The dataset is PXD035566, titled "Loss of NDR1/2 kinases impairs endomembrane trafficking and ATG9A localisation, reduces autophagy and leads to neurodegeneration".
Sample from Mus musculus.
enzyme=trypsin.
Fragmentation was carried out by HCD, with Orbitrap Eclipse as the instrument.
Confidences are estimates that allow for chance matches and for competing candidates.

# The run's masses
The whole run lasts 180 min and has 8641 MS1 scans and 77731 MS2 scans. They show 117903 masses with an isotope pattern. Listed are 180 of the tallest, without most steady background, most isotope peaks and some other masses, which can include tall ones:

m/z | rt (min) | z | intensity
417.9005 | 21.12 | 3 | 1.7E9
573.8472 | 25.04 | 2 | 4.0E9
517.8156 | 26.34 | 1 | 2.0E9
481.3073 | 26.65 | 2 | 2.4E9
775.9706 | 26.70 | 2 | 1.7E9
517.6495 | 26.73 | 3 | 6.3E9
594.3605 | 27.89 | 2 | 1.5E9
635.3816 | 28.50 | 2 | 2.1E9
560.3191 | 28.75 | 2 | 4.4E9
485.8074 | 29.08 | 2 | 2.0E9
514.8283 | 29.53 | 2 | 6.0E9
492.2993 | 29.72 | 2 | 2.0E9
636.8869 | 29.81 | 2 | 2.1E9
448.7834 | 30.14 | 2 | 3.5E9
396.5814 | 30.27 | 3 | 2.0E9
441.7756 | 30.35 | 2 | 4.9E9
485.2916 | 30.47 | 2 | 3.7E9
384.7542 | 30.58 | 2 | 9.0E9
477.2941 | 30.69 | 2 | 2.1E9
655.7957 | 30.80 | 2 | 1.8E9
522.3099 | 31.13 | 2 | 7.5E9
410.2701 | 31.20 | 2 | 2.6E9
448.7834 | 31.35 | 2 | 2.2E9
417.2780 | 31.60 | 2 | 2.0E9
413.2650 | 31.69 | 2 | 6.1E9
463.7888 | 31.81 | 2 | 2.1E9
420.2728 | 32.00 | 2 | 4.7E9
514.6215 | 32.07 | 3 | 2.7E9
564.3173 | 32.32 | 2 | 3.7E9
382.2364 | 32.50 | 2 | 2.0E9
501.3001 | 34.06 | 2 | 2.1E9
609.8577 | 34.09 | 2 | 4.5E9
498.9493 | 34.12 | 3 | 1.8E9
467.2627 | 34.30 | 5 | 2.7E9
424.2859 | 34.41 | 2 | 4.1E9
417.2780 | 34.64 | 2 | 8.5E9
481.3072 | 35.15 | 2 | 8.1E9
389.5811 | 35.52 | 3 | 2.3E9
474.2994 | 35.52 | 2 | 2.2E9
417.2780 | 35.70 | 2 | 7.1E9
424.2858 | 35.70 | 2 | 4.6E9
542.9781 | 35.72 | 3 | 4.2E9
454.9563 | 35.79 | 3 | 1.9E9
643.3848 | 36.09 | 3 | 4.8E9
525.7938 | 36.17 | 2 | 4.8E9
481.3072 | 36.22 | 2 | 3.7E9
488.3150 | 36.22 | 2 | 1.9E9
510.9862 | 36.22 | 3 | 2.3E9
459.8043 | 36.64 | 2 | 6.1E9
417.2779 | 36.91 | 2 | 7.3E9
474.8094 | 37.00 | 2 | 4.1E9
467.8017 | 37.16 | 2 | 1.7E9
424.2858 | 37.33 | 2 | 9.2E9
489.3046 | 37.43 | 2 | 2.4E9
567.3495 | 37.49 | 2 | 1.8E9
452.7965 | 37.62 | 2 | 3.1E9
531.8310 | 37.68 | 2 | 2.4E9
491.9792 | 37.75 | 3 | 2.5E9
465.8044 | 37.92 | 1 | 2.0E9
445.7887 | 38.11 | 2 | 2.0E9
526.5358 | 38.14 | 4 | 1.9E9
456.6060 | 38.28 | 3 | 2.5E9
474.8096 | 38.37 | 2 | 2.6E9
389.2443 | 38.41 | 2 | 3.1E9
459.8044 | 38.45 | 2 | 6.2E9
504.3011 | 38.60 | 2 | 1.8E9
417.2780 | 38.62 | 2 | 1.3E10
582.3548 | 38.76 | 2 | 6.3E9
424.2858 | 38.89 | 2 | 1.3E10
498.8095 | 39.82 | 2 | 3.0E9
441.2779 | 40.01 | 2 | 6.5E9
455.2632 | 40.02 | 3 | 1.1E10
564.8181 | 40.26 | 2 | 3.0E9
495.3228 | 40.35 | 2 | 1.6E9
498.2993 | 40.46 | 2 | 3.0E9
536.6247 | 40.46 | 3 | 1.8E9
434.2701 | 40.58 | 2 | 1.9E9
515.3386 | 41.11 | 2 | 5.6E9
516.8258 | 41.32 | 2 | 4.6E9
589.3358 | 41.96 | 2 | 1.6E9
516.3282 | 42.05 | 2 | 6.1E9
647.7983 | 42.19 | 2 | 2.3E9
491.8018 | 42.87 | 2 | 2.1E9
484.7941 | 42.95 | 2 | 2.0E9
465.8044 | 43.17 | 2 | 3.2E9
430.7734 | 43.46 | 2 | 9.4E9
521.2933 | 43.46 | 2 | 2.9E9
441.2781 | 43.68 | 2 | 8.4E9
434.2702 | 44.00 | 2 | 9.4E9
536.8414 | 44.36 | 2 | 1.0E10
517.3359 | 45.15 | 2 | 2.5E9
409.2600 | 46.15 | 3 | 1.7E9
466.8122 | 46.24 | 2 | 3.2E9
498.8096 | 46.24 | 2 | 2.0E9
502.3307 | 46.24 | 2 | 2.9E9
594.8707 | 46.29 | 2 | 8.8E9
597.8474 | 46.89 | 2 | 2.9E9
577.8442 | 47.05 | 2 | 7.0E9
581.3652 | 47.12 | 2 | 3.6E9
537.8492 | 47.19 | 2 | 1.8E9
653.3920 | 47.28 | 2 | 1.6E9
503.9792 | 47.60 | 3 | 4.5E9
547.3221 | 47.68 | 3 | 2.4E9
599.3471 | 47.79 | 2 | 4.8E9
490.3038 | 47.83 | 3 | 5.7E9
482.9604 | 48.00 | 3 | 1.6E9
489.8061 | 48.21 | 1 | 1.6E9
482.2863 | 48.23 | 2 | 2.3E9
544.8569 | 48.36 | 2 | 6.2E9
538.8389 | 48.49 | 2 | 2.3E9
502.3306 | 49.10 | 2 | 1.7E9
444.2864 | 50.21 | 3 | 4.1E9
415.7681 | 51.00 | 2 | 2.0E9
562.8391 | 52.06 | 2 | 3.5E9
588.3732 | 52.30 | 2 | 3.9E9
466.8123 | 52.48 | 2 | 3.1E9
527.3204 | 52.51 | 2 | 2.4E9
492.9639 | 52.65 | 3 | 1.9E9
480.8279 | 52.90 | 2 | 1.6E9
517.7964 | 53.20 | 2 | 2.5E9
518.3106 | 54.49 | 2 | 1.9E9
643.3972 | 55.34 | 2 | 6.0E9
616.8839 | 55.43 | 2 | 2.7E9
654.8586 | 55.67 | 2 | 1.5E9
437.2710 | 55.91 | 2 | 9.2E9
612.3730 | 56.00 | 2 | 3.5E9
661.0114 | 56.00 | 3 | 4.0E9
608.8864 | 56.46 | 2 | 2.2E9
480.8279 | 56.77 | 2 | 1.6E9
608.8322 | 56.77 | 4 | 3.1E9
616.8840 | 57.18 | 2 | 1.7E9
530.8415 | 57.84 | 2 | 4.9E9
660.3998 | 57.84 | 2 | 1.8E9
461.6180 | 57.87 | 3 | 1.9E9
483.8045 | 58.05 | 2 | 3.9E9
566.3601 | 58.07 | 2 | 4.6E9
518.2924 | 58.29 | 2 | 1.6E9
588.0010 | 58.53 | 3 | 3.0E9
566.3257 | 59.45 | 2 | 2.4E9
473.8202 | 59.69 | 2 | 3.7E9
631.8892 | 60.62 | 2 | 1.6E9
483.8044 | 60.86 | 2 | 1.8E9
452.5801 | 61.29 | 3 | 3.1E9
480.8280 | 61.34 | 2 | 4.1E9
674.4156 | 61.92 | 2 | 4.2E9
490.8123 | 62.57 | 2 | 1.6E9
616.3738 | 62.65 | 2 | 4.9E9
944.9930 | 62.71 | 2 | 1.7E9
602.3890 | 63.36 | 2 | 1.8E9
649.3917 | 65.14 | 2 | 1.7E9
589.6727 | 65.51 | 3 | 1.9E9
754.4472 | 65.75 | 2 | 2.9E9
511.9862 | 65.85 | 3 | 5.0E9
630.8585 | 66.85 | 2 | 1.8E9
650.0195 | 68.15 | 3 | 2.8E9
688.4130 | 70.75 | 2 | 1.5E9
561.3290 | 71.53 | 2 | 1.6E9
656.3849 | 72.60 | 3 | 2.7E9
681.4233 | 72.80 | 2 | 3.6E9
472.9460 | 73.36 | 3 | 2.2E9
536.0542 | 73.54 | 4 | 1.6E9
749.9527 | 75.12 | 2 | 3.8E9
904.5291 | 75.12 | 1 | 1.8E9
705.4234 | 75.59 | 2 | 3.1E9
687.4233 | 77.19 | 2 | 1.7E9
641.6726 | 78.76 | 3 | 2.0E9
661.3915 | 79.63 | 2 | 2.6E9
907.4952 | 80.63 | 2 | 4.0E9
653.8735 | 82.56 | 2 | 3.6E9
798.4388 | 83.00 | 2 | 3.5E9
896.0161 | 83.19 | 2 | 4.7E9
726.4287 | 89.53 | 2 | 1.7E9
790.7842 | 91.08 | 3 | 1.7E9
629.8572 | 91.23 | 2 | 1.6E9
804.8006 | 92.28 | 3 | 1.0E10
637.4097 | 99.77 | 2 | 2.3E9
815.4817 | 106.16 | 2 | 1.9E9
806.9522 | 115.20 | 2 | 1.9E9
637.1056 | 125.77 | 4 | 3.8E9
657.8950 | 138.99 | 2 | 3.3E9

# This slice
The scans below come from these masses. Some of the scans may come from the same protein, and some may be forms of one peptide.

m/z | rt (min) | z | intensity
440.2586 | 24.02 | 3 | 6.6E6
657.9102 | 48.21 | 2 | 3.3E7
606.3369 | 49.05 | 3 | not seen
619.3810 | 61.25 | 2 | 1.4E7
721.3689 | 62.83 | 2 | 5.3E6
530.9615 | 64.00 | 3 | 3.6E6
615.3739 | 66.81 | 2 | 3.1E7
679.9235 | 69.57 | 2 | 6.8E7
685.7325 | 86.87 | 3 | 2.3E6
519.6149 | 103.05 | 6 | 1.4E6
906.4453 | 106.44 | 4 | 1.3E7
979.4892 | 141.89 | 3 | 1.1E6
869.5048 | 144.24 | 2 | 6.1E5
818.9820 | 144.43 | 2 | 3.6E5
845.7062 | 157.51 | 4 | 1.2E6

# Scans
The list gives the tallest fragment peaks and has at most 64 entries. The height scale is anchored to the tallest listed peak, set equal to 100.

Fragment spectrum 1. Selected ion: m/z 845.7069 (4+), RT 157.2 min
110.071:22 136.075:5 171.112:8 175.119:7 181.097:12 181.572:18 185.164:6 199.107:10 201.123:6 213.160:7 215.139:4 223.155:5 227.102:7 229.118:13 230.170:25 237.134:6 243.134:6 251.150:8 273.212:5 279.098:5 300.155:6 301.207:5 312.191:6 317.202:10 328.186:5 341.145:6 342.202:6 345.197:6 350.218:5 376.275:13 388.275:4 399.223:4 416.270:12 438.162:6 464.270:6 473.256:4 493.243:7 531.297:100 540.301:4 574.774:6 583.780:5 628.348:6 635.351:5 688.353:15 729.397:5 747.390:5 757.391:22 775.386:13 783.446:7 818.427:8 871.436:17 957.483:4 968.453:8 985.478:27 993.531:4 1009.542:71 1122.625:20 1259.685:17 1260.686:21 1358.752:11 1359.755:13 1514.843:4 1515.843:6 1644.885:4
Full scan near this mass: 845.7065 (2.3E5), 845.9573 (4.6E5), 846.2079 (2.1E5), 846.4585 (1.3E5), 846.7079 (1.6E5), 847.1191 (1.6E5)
Interpreted peaks:
531.30,b3
1009.54,y9
985.48,b7
230.17,tag ion
110.07,Imm-H
757.39,b5
1260.69,y11 isotope
1122.63,y10
1259.69,y11
871.44,b6
1359.76,y12 isotope
229.12,VE internal
416.27,b2
181.10,PT-H2O internal
1358.75,y12
317.20,b1
199.11,PT internal
171.11,AV internal
251.15,HL internal
968.45,b7-NH3
227.10,PE internal
175.12,y1
213.16,LV internal
783.45,y7
312.19,PTL internal
201.12,TV internal
342.20,LVE internal
237.13,VH internal
1515.84,y14 isotope
628.35,b4
243.13,LE internal
185.16,LV-CO internal
341.15,PEN internal
300.16,LEG internal
223.16,HL-CO internal
328.19,VEV internal
350.22,VHL internal
729.40,a5
1514.84,y14
399.22,VLEG internal
215.14,TL internal
957.48,a7
388.28,a2
540.30,PTLVE internal
First choice: [TMT6plex]-SVDPENNPTLVEVLEGVVHLPETVHTAVR, probability 99%
Protein: Transportin-3 (Tnpo3, Q6P2B1)

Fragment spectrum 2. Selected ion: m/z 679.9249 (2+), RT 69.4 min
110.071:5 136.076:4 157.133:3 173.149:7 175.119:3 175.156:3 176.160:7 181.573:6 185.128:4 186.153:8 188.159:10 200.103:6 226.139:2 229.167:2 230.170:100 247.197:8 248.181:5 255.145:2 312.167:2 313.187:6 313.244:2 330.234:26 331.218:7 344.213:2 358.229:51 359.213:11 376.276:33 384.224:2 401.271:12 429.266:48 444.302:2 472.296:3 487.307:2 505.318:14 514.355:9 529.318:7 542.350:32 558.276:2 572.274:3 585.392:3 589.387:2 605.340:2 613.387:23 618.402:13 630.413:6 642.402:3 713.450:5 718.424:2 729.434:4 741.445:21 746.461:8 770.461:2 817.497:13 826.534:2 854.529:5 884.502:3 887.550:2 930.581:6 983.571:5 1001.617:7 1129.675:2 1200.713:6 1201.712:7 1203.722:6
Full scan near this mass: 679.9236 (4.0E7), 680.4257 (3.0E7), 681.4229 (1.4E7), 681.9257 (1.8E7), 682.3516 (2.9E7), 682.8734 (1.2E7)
Interpreted peaks:
230.17,tag ion
358.23,b1
429.27,b2
376.28,y1
542.35,b3
330.23,a1
613.39,b4
741.45,b5
505.32,y2
618.40,y3
817.50,y5
401.27,a2
514.36,a3
746.46,y4
1001.62,y7
930.58,y6
200.10,AQ internal
313.19,LAQ internal
983.57,b7
854.53,b6
713.45,a5
729.43,y4-NH3
185.13,AL internal
157.13,AL-CO internal
585.39,a4
487.31,y2-H2O
384.22,ALAQ internal
826.53,a6
First choice: [TMT6plex]-QALAQLEK[TMT6plex], probability 99%
Protein: Voltage-dependent L-type calcium channel subunit beta-1 (Cacnb1, Q8R3Z5)

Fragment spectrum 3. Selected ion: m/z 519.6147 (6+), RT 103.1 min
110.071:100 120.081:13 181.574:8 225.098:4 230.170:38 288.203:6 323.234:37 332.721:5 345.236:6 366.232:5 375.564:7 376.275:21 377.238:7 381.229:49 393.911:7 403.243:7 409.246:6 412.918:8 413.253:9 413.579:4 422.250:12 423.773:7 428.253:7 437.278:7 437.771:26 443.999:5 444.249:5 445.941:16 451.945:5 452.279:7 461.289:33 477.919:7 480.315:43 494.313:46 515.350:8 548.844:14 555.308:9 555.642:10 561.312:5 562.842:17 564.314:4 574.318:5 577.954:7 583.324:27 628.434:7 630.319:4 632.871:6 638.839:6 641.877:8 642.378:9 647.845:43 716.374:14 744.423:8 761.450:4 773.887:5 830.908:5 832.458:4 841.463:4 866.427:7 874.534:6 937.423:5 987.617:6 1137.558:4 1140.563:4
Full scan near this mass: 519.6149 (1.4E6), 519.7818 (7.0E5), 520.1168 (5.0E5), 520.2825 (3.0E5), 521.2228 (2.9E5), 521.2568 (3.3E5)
Interpreted peaks:
110.07,Imm-H
381.23,b4++
494.31,b6++
647.85,y8++
230.17,tag ion
323.23,y3++
461.29,y5++
583.32,y7++
437.77,b5++
376.28,y1
562.84,b7++
716.37,y9++
120.08,Imm-F
642.38,b9++ isotope
515.35,y2-NH3
641.88,b9++
744.42,b4-NH3
477.92,y9+++
377.24,b1
628.43,y3-NH3
577.95,y12+++
428.25,b9+++
452.28,y5-H2O++
866.43,y12++
375.56,b7+++
409.25,b8+++
638.84,y8-H2O++
987.62,b6
632.87,b9-H2O++
874.53,b5
773.89,y10++
561.31,b13+++
574.32,y7-H2O++
830.91,y11++
832.46,b13-H2O++
841.46,b13++
761.45,b4
First choice: [TMT6plex]-FLRDLIHTGVANDHEEDFELRK[TMT6plex], probability 99%
Protein: Transportin-3 (Tnpo3, Q6P2B1)

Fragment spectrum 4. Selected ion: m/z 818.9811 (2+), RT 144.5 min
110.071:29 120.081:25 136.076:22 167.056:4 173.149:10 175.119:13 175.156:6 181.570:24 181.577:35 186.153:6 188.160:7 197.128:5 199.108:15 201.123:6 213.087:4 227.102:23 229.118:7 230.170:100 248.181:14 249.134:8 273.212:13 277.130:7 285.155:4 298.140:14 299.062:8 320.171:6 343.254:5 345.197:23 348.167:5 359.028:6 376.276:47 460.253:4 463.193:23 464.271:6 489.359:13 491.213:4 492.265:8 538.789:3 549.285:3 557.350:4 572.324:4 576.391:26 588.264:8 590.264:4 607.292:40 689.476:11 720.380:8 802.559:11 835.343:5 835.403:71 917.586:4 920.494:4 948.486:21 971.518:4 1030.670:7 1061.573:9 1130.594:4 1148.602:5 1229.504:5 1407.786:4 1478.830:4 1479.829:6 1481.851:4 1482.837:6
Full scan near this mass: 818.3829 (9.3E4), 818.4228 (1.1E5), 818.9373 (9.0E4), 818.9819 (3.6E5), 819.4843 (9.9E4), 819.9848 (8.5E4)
Interpreted peaks:
230.17,tag ion
835.40,b5
376.28,y1
607.29,b3
576.39,y3
120.08,Imm-F
345.20,b1
948.49,b6
489.36,y2
689.48,y4
802.56,y5
1061.57,b7
720.38,b4
492.27,b2
229.12,DL internal
1030.67,y7
464.27,a2
201.12,IS internal
1148.60,b8
491.21,FDLD internal
917.59,y6
1130.59,b8-H2O
920.49,a6
First choice: [TMT6plex]-DFDLDIISLK[TMT6plex], probability 99%
Protein: Glutamate receptor ionotropic, kainate 3 (Grik3, B1AS29) (or a close relative)

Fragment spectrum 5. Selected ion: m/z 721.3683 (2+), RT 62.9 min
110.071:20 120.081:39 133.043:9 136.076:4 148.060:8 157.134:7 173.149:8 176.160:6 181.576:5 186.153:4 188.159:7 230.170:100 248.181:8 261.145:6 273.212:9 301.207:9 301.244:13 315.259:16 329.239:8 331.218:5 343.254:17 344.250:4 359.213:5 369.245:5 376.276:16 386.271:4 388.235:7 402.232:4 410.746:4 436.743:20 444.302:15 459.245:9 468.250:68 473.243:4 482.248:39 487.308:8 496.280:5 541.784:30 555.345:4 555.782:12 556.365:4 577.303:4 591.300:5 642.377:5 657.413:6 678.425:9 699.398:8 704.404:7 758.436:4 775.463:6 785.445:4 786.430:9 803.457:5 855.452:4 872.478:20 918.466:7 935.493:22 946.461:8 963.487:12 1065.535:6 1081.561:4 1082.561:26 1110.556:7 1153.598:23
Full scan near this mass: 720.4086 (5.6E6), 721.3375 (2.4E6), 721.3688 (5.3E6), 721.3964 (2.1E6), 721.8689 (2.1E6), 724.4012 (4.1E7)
Interpreted peaks:
230.17,tag ion
120.08,Imm-F
482.25,b7++
1082.56,a8
935.49,a7
555.78,b8++
963.49,b7
133.04,Imm-C(cam)
786.43,b6-NH3
148.06,y1
699.40,b5-NH3
946.46,b7-NH3
1110.56,b8
261.15,y2
775.46,a6
803.46,b6
642.38,b4-NH3
591.30,b9++
402.23,b6++
386.27,b1
555.35,b3-NH3
473.24,b7-H2O++
785.45,b6-H2O
First choice: [TMT6plex]-RVSSGSC[Carbamidomethyl]FALE, probability 99%
Protein: Mitochondrial carrier homolog 1 (Mtch1, Q791T5)

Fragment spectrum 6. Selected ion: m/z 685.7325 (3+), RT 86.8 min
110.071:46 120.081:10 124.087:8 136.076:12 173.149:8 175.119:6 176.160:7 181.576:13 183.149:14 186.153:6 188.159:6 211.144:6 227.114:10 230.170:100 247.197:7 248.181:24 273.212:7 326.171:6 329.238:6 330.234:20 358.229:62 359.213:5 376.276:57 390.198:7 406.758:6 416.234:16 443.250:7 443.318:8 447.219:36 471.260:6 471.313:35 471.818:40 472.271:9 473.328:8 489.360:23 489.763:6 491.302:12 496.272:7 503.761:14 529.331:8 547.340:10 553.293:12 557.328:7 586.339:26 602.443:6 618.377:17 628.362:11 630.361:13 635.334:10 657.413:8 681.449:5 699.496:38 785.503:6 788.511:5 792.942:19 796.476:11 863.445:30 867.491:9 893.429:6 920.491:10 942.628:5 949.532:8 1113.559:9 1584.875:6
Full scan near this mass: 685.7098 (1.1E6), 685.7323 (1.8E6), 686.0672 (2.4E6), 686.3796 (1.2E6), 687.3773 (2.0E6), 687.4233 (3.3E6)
Interpreted peaks:
230.17,tag ion
358.23,b1
376.28,y1
471.82,y6++
699.50,y4
471.31,b2
489.36,y2
330.23,a1
792.94,y12++
630.36,y9++
796.48,b5
1113.56,b8
529.33,y7++
443.32,a2
602.44,y3
1584.88,y12
326.17,PID internal
681.45,b4
942.63,y6
First choice: [TMT6plex]-QLPIDSDDSRPLLK[TMT6plex], probability 99%
Protein: Glutamate receptor ionotropic, kainate 3 (Grik3, B1AS29)

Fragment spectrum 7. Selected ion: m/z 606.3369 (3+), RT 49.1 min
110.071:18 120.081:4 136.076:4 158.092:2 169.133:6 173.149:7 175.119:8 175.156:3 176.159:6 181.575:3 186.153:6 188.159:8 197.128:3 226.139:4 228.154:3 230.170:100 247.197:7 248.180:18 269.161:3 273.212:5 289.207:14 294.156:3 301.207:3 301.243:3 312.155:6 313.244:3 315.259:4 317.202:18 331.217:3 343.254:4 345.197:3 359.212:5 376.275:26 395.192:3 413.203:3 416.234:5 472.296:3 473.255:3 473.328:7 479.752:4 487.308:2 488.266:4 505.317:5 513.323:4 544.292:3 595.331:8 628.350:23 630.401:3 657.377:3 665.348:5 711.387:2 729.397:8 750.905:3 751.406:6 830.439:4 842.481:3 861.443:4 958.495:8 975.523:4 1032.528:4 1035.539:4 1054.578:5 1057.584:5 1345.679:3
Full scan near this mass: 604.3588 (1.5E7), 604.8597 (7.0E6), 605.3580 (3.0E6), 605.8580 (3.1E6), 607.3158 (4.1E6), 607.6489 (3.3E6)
Interpreted peaks:
230.17,tag ion
376.28,y1
628.35,b4
317.20,b1
289.21,a1
595.33,y8++
958.50,y6-NH3
729.40,b5
312.16,PVD internal
751.41,y11++ isotope
665.35,y3
505.32,y2
513.32,b3
975.52,y6
479.75,y6-NH3++
488.27,y6++
861.44,y5-NH3
750.91,y11++
413.20,PVDT internal
842.48,b6
487.31,y2-H2O
711.39,b5-H2O
First choice: [TMT6plex]-SPVDTLPGRC[Carbamidomethyl]EK[TMT6plex], probability 99%
Protein: Storkhead-box protein 2 (Stox2, Q499E5)

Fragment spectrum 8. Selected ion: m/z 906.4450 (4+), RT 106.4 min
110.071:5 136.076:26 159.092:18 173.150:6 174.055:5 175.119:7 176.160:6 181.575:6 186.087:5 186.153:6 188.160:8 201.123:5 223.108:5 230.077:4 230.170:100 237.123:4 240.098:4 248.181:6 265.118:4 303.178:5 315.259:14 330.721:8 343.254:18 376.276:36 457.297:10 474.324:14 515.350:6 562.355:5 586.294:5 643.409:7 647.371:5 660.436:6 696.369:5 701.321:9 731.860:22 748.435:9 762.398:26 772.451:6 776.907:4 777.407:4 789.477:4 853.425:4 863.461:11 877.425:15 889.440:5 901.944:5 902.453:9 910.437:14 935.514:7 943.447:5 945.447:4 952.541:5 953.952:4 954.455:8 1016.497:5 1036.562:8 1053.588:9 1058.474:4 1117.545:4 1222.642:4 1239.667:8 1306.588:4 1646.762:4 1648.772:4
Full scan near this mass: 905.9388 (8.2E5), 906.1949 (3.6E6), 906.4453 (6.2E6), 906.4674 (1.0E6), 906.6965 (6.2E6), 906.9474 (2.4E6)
Interpreted peaks:
230.17,tag ion
159.09,Imm-W
877.43,y21-NH3++
902.45,y32+++
1239.67,y14
175.12,y1
1016.50,b8
901.94,parent-NH3++++
1117.55,y28-H2O++
777.41,y19++ isotope
1222.64,y14-NH3
945.45,y33+++
776.91,y19++
First choice: [TMT6plex]-MGASDPEVAPWAPGGAAGM[Oxidation]AGAGAGAGARGGAPAGVEAR isolated at M+1, probability 25%; else [TMT6plex]-MGASDPEVAPWAP[Oxidation]GGAAGMAGAGAGAGARGGAPAGVEAR isolated at M+1, probability 15%; else [TMT6plex]-MGASDPEVAPW[Oxidation]APGGAAGMAGAGAGAGARGGAPAGVEAR isolated at M+1, probability 10%; else [TMT6plex]-M[Oxidation]GASDPEVAPWAPGGAAGMAGAGAGAGARGGAPAGVEAR isolated at M+1, probability 5%; else other, probability 45%
The peaks do not settle the modification site.
Protein: Mitochondrial carrier homolog 1 (Mtch1, Q791T5), if the peptide is right

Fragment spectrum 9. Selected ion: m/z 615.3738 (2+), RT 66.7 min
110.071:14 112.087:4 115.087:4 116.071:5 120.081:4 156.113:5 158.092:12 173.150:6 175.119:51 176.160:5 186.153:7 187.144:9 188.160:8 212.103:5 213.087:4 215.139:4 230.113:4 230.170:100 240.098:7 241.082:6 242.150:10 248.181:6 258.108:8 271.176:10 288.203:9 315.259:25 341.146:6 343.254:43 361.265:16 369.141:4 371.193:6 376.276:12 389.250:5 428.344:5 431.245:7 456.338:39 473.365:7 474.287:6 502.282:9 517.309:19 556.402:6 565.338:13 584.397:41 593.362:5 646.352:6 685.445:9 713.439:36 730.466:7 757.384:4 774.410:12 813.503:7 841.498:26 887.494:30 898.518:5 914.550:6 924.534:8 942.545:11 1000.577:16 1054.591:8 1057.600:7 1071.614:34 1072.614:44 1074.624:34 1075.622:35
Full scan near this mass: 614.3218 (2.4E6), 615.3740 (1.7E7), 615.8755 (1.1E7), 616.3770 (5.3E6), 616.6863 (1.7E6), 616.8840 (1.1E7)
Interpreted peaks:
230.17,tag ion
175.12,y1
343.25,b1
584.40,b3
456.34,b2
713.44,b4
887.49,y7
841.50,b5
315.26,a1
517.31,y4
158.09,y1-NH3
774.41,y6
942.55,b6
271.18,y2-NH3
242.15,LQ internal
288.20,y2
685.45,a4
187.14,TL-CO internal
258.11,QE internal
924.53,b6-H2O
240.10,QE-H2O internal
813.50,a5
914.55,a6
556.40,a3
371.19,LQE internal
646.35,y5
212.10,QT-H2O internal
428.34,a2
389.25,y3
215.14,TL internal
230.11,QT internal
112.09,Imm-R-NH3
757.38,y6-NH3
First choice: [TMT6plex]-LLQEQTLR, probability 99%
Protein: Voltage-dependent L-type calcium channel subunit beta-1 (Cacnb1, Q8R3Z5)

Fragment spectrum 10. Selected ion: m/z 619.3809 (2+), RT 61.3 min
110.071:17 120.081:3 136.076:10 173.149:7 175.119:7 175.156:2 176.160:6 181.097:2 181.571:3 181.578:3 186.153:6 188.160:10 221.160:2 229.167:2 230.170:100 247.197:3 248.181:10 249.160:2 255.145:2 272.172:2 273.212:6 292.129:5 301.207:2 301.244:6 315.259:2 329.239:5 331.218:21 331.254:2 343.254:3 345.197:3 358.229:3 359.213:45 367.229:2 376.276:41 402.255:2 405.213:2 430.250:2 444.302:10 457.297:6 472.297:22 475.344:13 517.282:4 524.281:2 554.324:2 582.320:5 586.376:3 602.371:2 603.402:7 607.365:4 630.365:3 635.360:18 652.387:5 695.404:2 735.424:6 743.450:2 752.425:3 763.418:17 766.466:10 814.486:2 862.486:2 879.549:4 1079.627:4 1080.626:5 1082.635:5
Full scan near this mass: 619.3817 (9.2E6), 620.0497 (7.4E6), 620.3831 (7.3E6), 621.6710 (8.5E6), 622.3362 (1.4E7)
Interpreted peaks:
230.17,tag ion
376.28,y1
472.30,b2
635.36,b3
763.42,b5
475.34,y2
766.47,y5
444.30,a2
136.08,Imm-Y
603.40,y4
735.42,a5
292.13,YGA internal
607.37,a3
586.38,y4-NH3
343.25,b1
315.26,a1
862.49,b6
First choice: [TMT6plex]-IEYGAVK[TMT6plex], probability 85%; else other, probability 15%
Protein: Glutamate receptor ionotropic, kainate 3 (Grik3, B1AS29)

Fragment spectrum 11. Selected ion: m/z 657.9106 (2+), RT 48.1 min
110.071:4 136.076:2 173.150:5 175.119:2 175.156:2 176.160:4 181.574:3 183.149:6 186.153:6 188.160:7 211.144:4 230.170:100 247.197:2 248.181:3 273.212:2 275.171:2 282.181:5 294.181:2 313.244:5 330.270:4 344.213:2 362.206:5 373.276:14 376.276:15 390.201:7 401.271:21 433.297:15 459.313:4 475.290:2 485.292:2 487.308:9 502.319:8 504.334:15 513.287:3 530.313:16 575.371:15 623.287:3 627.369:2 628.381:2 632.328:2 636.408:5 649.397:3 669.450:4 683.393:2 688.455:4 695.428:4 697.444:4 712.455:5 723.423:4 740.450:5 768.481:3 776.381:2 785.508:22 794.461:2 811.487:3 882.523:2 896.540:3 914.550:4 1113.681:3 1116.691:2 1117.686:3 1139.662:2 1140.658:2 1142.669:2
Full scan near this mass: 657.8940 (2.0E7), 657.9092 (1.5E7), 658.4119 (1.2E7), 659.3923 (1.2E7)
Interpreted peaks:
230.17,tag ion
530.31,y3-NH3
433.30,y2
376.28,y1
487.31,b3
669.45,a5
697.44,b5
459.31,a3
768.48,b6
811.49,y6-NH3
649.40,parent-NH3++
882.52,b7
First choice: [TMT6plex]-SGIIPANGK[TMT6plex], probability 70%; else other, probability 30%
Protein: Cilia- and flagella-associated protein 221 (Cfap221, A9Q751), if the peptide is right

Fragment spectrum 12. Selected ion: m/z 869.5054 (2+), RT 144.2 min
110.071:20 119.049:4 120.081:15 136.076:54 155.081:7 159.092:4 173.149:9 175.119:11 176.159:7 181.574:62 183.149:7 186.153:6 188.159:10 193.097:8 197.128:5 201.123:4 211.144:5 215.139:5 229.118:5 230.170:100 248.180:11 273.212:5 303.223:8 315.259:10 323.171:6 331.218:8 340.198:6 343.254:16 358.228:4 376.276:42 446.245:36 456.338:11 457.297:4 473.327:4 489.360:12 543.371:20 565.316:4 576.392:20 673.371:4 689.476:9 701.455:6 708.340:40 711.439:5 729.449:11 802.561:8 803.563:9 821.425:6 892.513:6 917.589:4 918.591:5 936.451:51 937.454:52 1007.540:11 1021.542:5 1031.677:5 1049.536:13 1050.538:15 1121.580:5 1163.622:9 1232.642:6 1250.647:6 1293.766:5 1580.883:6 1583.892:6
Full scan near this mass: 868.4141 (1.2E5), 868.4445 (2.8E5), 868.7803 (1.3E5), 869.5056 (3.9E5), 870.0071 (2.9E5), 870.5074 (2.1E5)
Compared with scan 4, the neutral mass is about 101.05 Da heavier. Recurring here: scan 4's y1, y2, y3, y4, y5 and y6. Moved by the same mass: that scan's b1 to 446.25 (b2 here), b3 to 708.34 (b4 here), b4 to 821.43 (b5 here), b5 to 936.45 (b6 here), b6 to 1049.54 (b7 here).
Interpreted peaks:
230.17,tag ion
937.45,b6 isotope
936.45,b6
376.28,y1
708.34,b4
446.25,b2
576.39,y3
120.08,Imm-F
1050.54,b7 isotope
1049.54,b7
489.36,y2
689.48,y4
802.56,y5
303.22,a1
331.22,b1
821.43,b5
1021.54,a7
565.32,a3
917.59,y6
First choice: [TMT6plex]-TDFDLDIISLK[TMT6plex], probability 99%
Protein: Glutamate receptor ionotropic, kainate 3 (Grik3, B1AS29)

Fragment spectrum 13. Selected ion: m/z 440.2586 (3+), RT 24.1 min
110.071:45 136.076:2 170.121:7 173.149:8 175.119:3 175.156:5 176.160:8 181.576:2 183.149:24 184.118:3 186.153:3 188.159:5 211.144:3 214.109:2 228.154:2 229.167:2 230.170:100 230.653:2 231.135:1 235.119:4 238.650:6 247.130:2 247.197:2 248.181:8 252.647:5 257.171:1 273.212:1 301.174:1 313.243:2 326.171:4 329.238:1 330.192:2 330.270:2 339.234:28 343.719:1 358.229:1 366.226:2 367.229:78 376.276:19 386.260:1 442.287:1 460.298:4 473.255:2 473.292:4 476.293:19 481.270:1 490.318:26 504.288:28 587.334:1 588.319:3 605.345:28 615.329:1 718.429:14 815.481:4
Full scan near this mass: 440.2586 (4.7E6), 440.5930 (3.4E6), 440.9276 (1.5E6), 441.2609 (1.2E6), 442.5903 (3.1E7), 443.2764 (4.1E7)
Interpreted peaks:
230.17,tag ion
367.23,b1
110.07,Imm-H
605.35,y3
504.29,b2
339.23,a1
490.32,y2
183.15,PL-CO internal
476.29,a2
376.28,y1
718.43,y4
252.65,b2++
235.12,HP internal
326.17,PLD internal
473.29,y2-NH3
815.48,y5
211.14,PL internal
588.32,y3-NH3
184.12,b1++
301.17,b3++
587.33,y3-H2O
First choice: [TMT6plex]-HHPLDNK[TMT6plex], probability 99%
Protein: Glutamate receptor ionotropic, kainate 3 (Grik3, B1AS29)

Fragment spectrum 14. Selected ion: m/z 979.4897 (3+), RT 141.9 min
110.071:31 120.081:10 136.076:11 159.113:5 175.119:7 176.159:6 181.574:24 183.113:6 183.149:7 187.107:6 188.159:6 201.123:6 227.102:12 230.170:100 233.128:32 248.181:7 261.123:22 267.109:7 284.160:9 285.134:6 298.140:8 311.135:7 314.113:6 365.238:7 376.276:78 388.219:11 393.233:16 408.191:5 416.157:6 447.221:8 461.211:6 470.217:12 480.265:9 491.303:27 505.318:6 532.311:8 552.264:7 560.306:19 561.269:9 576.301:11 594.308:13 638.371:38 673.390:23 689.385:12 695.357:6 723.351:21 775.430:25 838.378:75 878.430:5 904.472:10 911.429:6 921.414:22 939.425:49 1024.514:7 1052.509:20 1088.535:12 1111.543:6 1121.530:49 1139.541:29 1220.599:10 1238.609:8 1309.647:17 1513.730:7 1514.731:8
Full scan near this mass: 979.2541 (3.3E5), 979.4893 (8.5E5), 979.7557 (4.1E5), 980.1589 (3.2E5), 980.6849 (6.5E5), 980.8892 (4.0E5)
Interpreted peaks: none
First choice: no peptide assigned

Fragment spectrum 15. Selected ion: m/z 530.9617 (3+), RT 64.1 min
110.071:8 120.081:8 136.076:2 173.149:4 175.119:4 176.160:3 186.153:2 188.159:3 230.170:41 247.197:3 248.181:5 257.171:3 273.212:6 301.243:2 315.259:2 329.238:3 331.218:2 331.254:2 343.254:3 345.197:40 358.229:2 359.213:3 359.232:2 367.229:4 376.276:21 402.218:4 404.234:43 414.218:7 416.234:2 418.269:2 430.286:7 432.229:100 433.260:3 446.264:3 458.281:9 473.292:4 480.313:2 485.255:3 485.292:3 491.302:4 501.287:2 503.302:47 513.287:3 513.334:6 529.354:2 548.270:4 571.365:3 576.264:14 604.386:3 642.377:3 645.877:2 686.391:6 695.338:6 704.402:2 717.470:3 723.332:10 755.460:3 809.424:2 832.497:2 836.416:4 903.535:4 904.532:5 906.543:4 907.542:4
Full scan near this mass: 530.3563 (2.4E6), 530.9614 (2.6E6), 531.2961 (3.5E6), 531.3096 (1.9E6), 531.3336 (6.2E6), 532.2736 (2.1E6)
Interpreted peaks:
230.17,tag ion
376.28,y1
576.26,b3
723.33,b4
120.08,Imm-F
110.07,Imm-H
513.33,y2
695.34,a4
548.27,a3
836.42,b5
257.17,y2++
642.38,y3
359.21,b1
755.46,y4
416.23,b2
331.22,a1
First choice: [TMT6plex]-EGC[Carbamidomethyl]FIIEHK[TMT6plex], probability 99%
Protein: Storkhead-box protein 2 (Stox2, Q499E5)

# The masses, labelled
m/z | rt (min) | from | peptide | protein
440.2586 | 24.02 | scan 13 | [TMT6plex]-HHPLDNK[TMT6plex] | Grik3
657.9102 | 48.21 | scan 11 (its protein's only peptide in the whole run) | [TMT6plex]-SGIIPANGK[TMT6plex] (uncertain) | Cfap221, if the peptide is right (rests on one peptide)
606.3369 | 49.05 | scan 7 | [TMT6plex]-SPVDTLPGRC[Carbamidomethyl]EK[TMT6plex] | Stox2
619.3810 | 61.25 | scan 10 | [TMT6plex]-IEYGAVK[TMT6plex] | Grik3
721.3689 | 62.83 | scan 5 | [TMT6plex]-RVSSGSC[Carbamidomethyl]FALE | Mtch1
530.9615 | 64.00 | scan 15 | [TMT6plex]-EGC[Carbamidomethyl]FIIEHK[TMT6plex] | Stox2
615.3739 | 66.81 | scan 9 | [TMT6plex]-LLQEQTLR | Cacnb1
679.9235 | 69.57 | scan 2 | [TMT6plex]-QALAQLEK[TMT6plex] | Cacnb1
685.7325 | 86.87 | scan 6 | [TMT6plex]-QLPIDSDDSRPLLK[TMT6plex] | Grik3
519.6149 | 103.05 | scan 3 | [TMT6plex]-FLRDLIHTGVANDHEEDFELRK[TMT6plex] | Tnpo3
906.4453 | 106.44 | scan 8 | [TMT6plex]-MGASDPEVAPWAPGGAAGM[Oxidation]AGAGAGAGARGGAPAGVEAR isolated at M+1 (only a guess) | Mtch1, if the peptide is right
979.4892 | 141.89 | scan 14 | unlabelled | -
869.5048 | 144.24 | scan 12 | [TMT6plex]-TDFDLDIISLK[TMT6plex] | Grik3
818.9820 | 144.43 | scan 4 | [TMT6plex]-DFDLDIISLK[TMT6plex] | Grik3 (or a close relative)
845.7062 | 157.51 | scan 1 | [TMT6plex]-SVDPENNPTLVEVLEGVVHLPETVHTAVR | Tnpo3

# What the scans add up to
- Scans 1 and 3: 2 peptides of Transportin-3 (Tnpo3, Q6P2B1). These scans cover residues 450-478 and 798-819 of its 923 residues.
- Scans 2 and 9: 2 peptides of Voltage-dependent L-type calcium channel subunit beta-1 (Cacnb1, Q8R3Z5). These scans cover residues 88-95 and 170-177 of its 597 residues.
- Scans 4, 6, 10, 12 and 13: 5 peptides of Glutamate receptor ionotropic, kainate 3 (Grik3, B1AS29). These scans cover residues 139-145, 206-219, 388-398 and 682-688 of its 919 residues. 1 of the peptides could also come from a close relative.
- Scans 7 and 15: 2 peptides of Storkhead-box protein 2 (Stox2, Q499E5). These scans cover residues 409-417 and 730-741 of its 926 residues.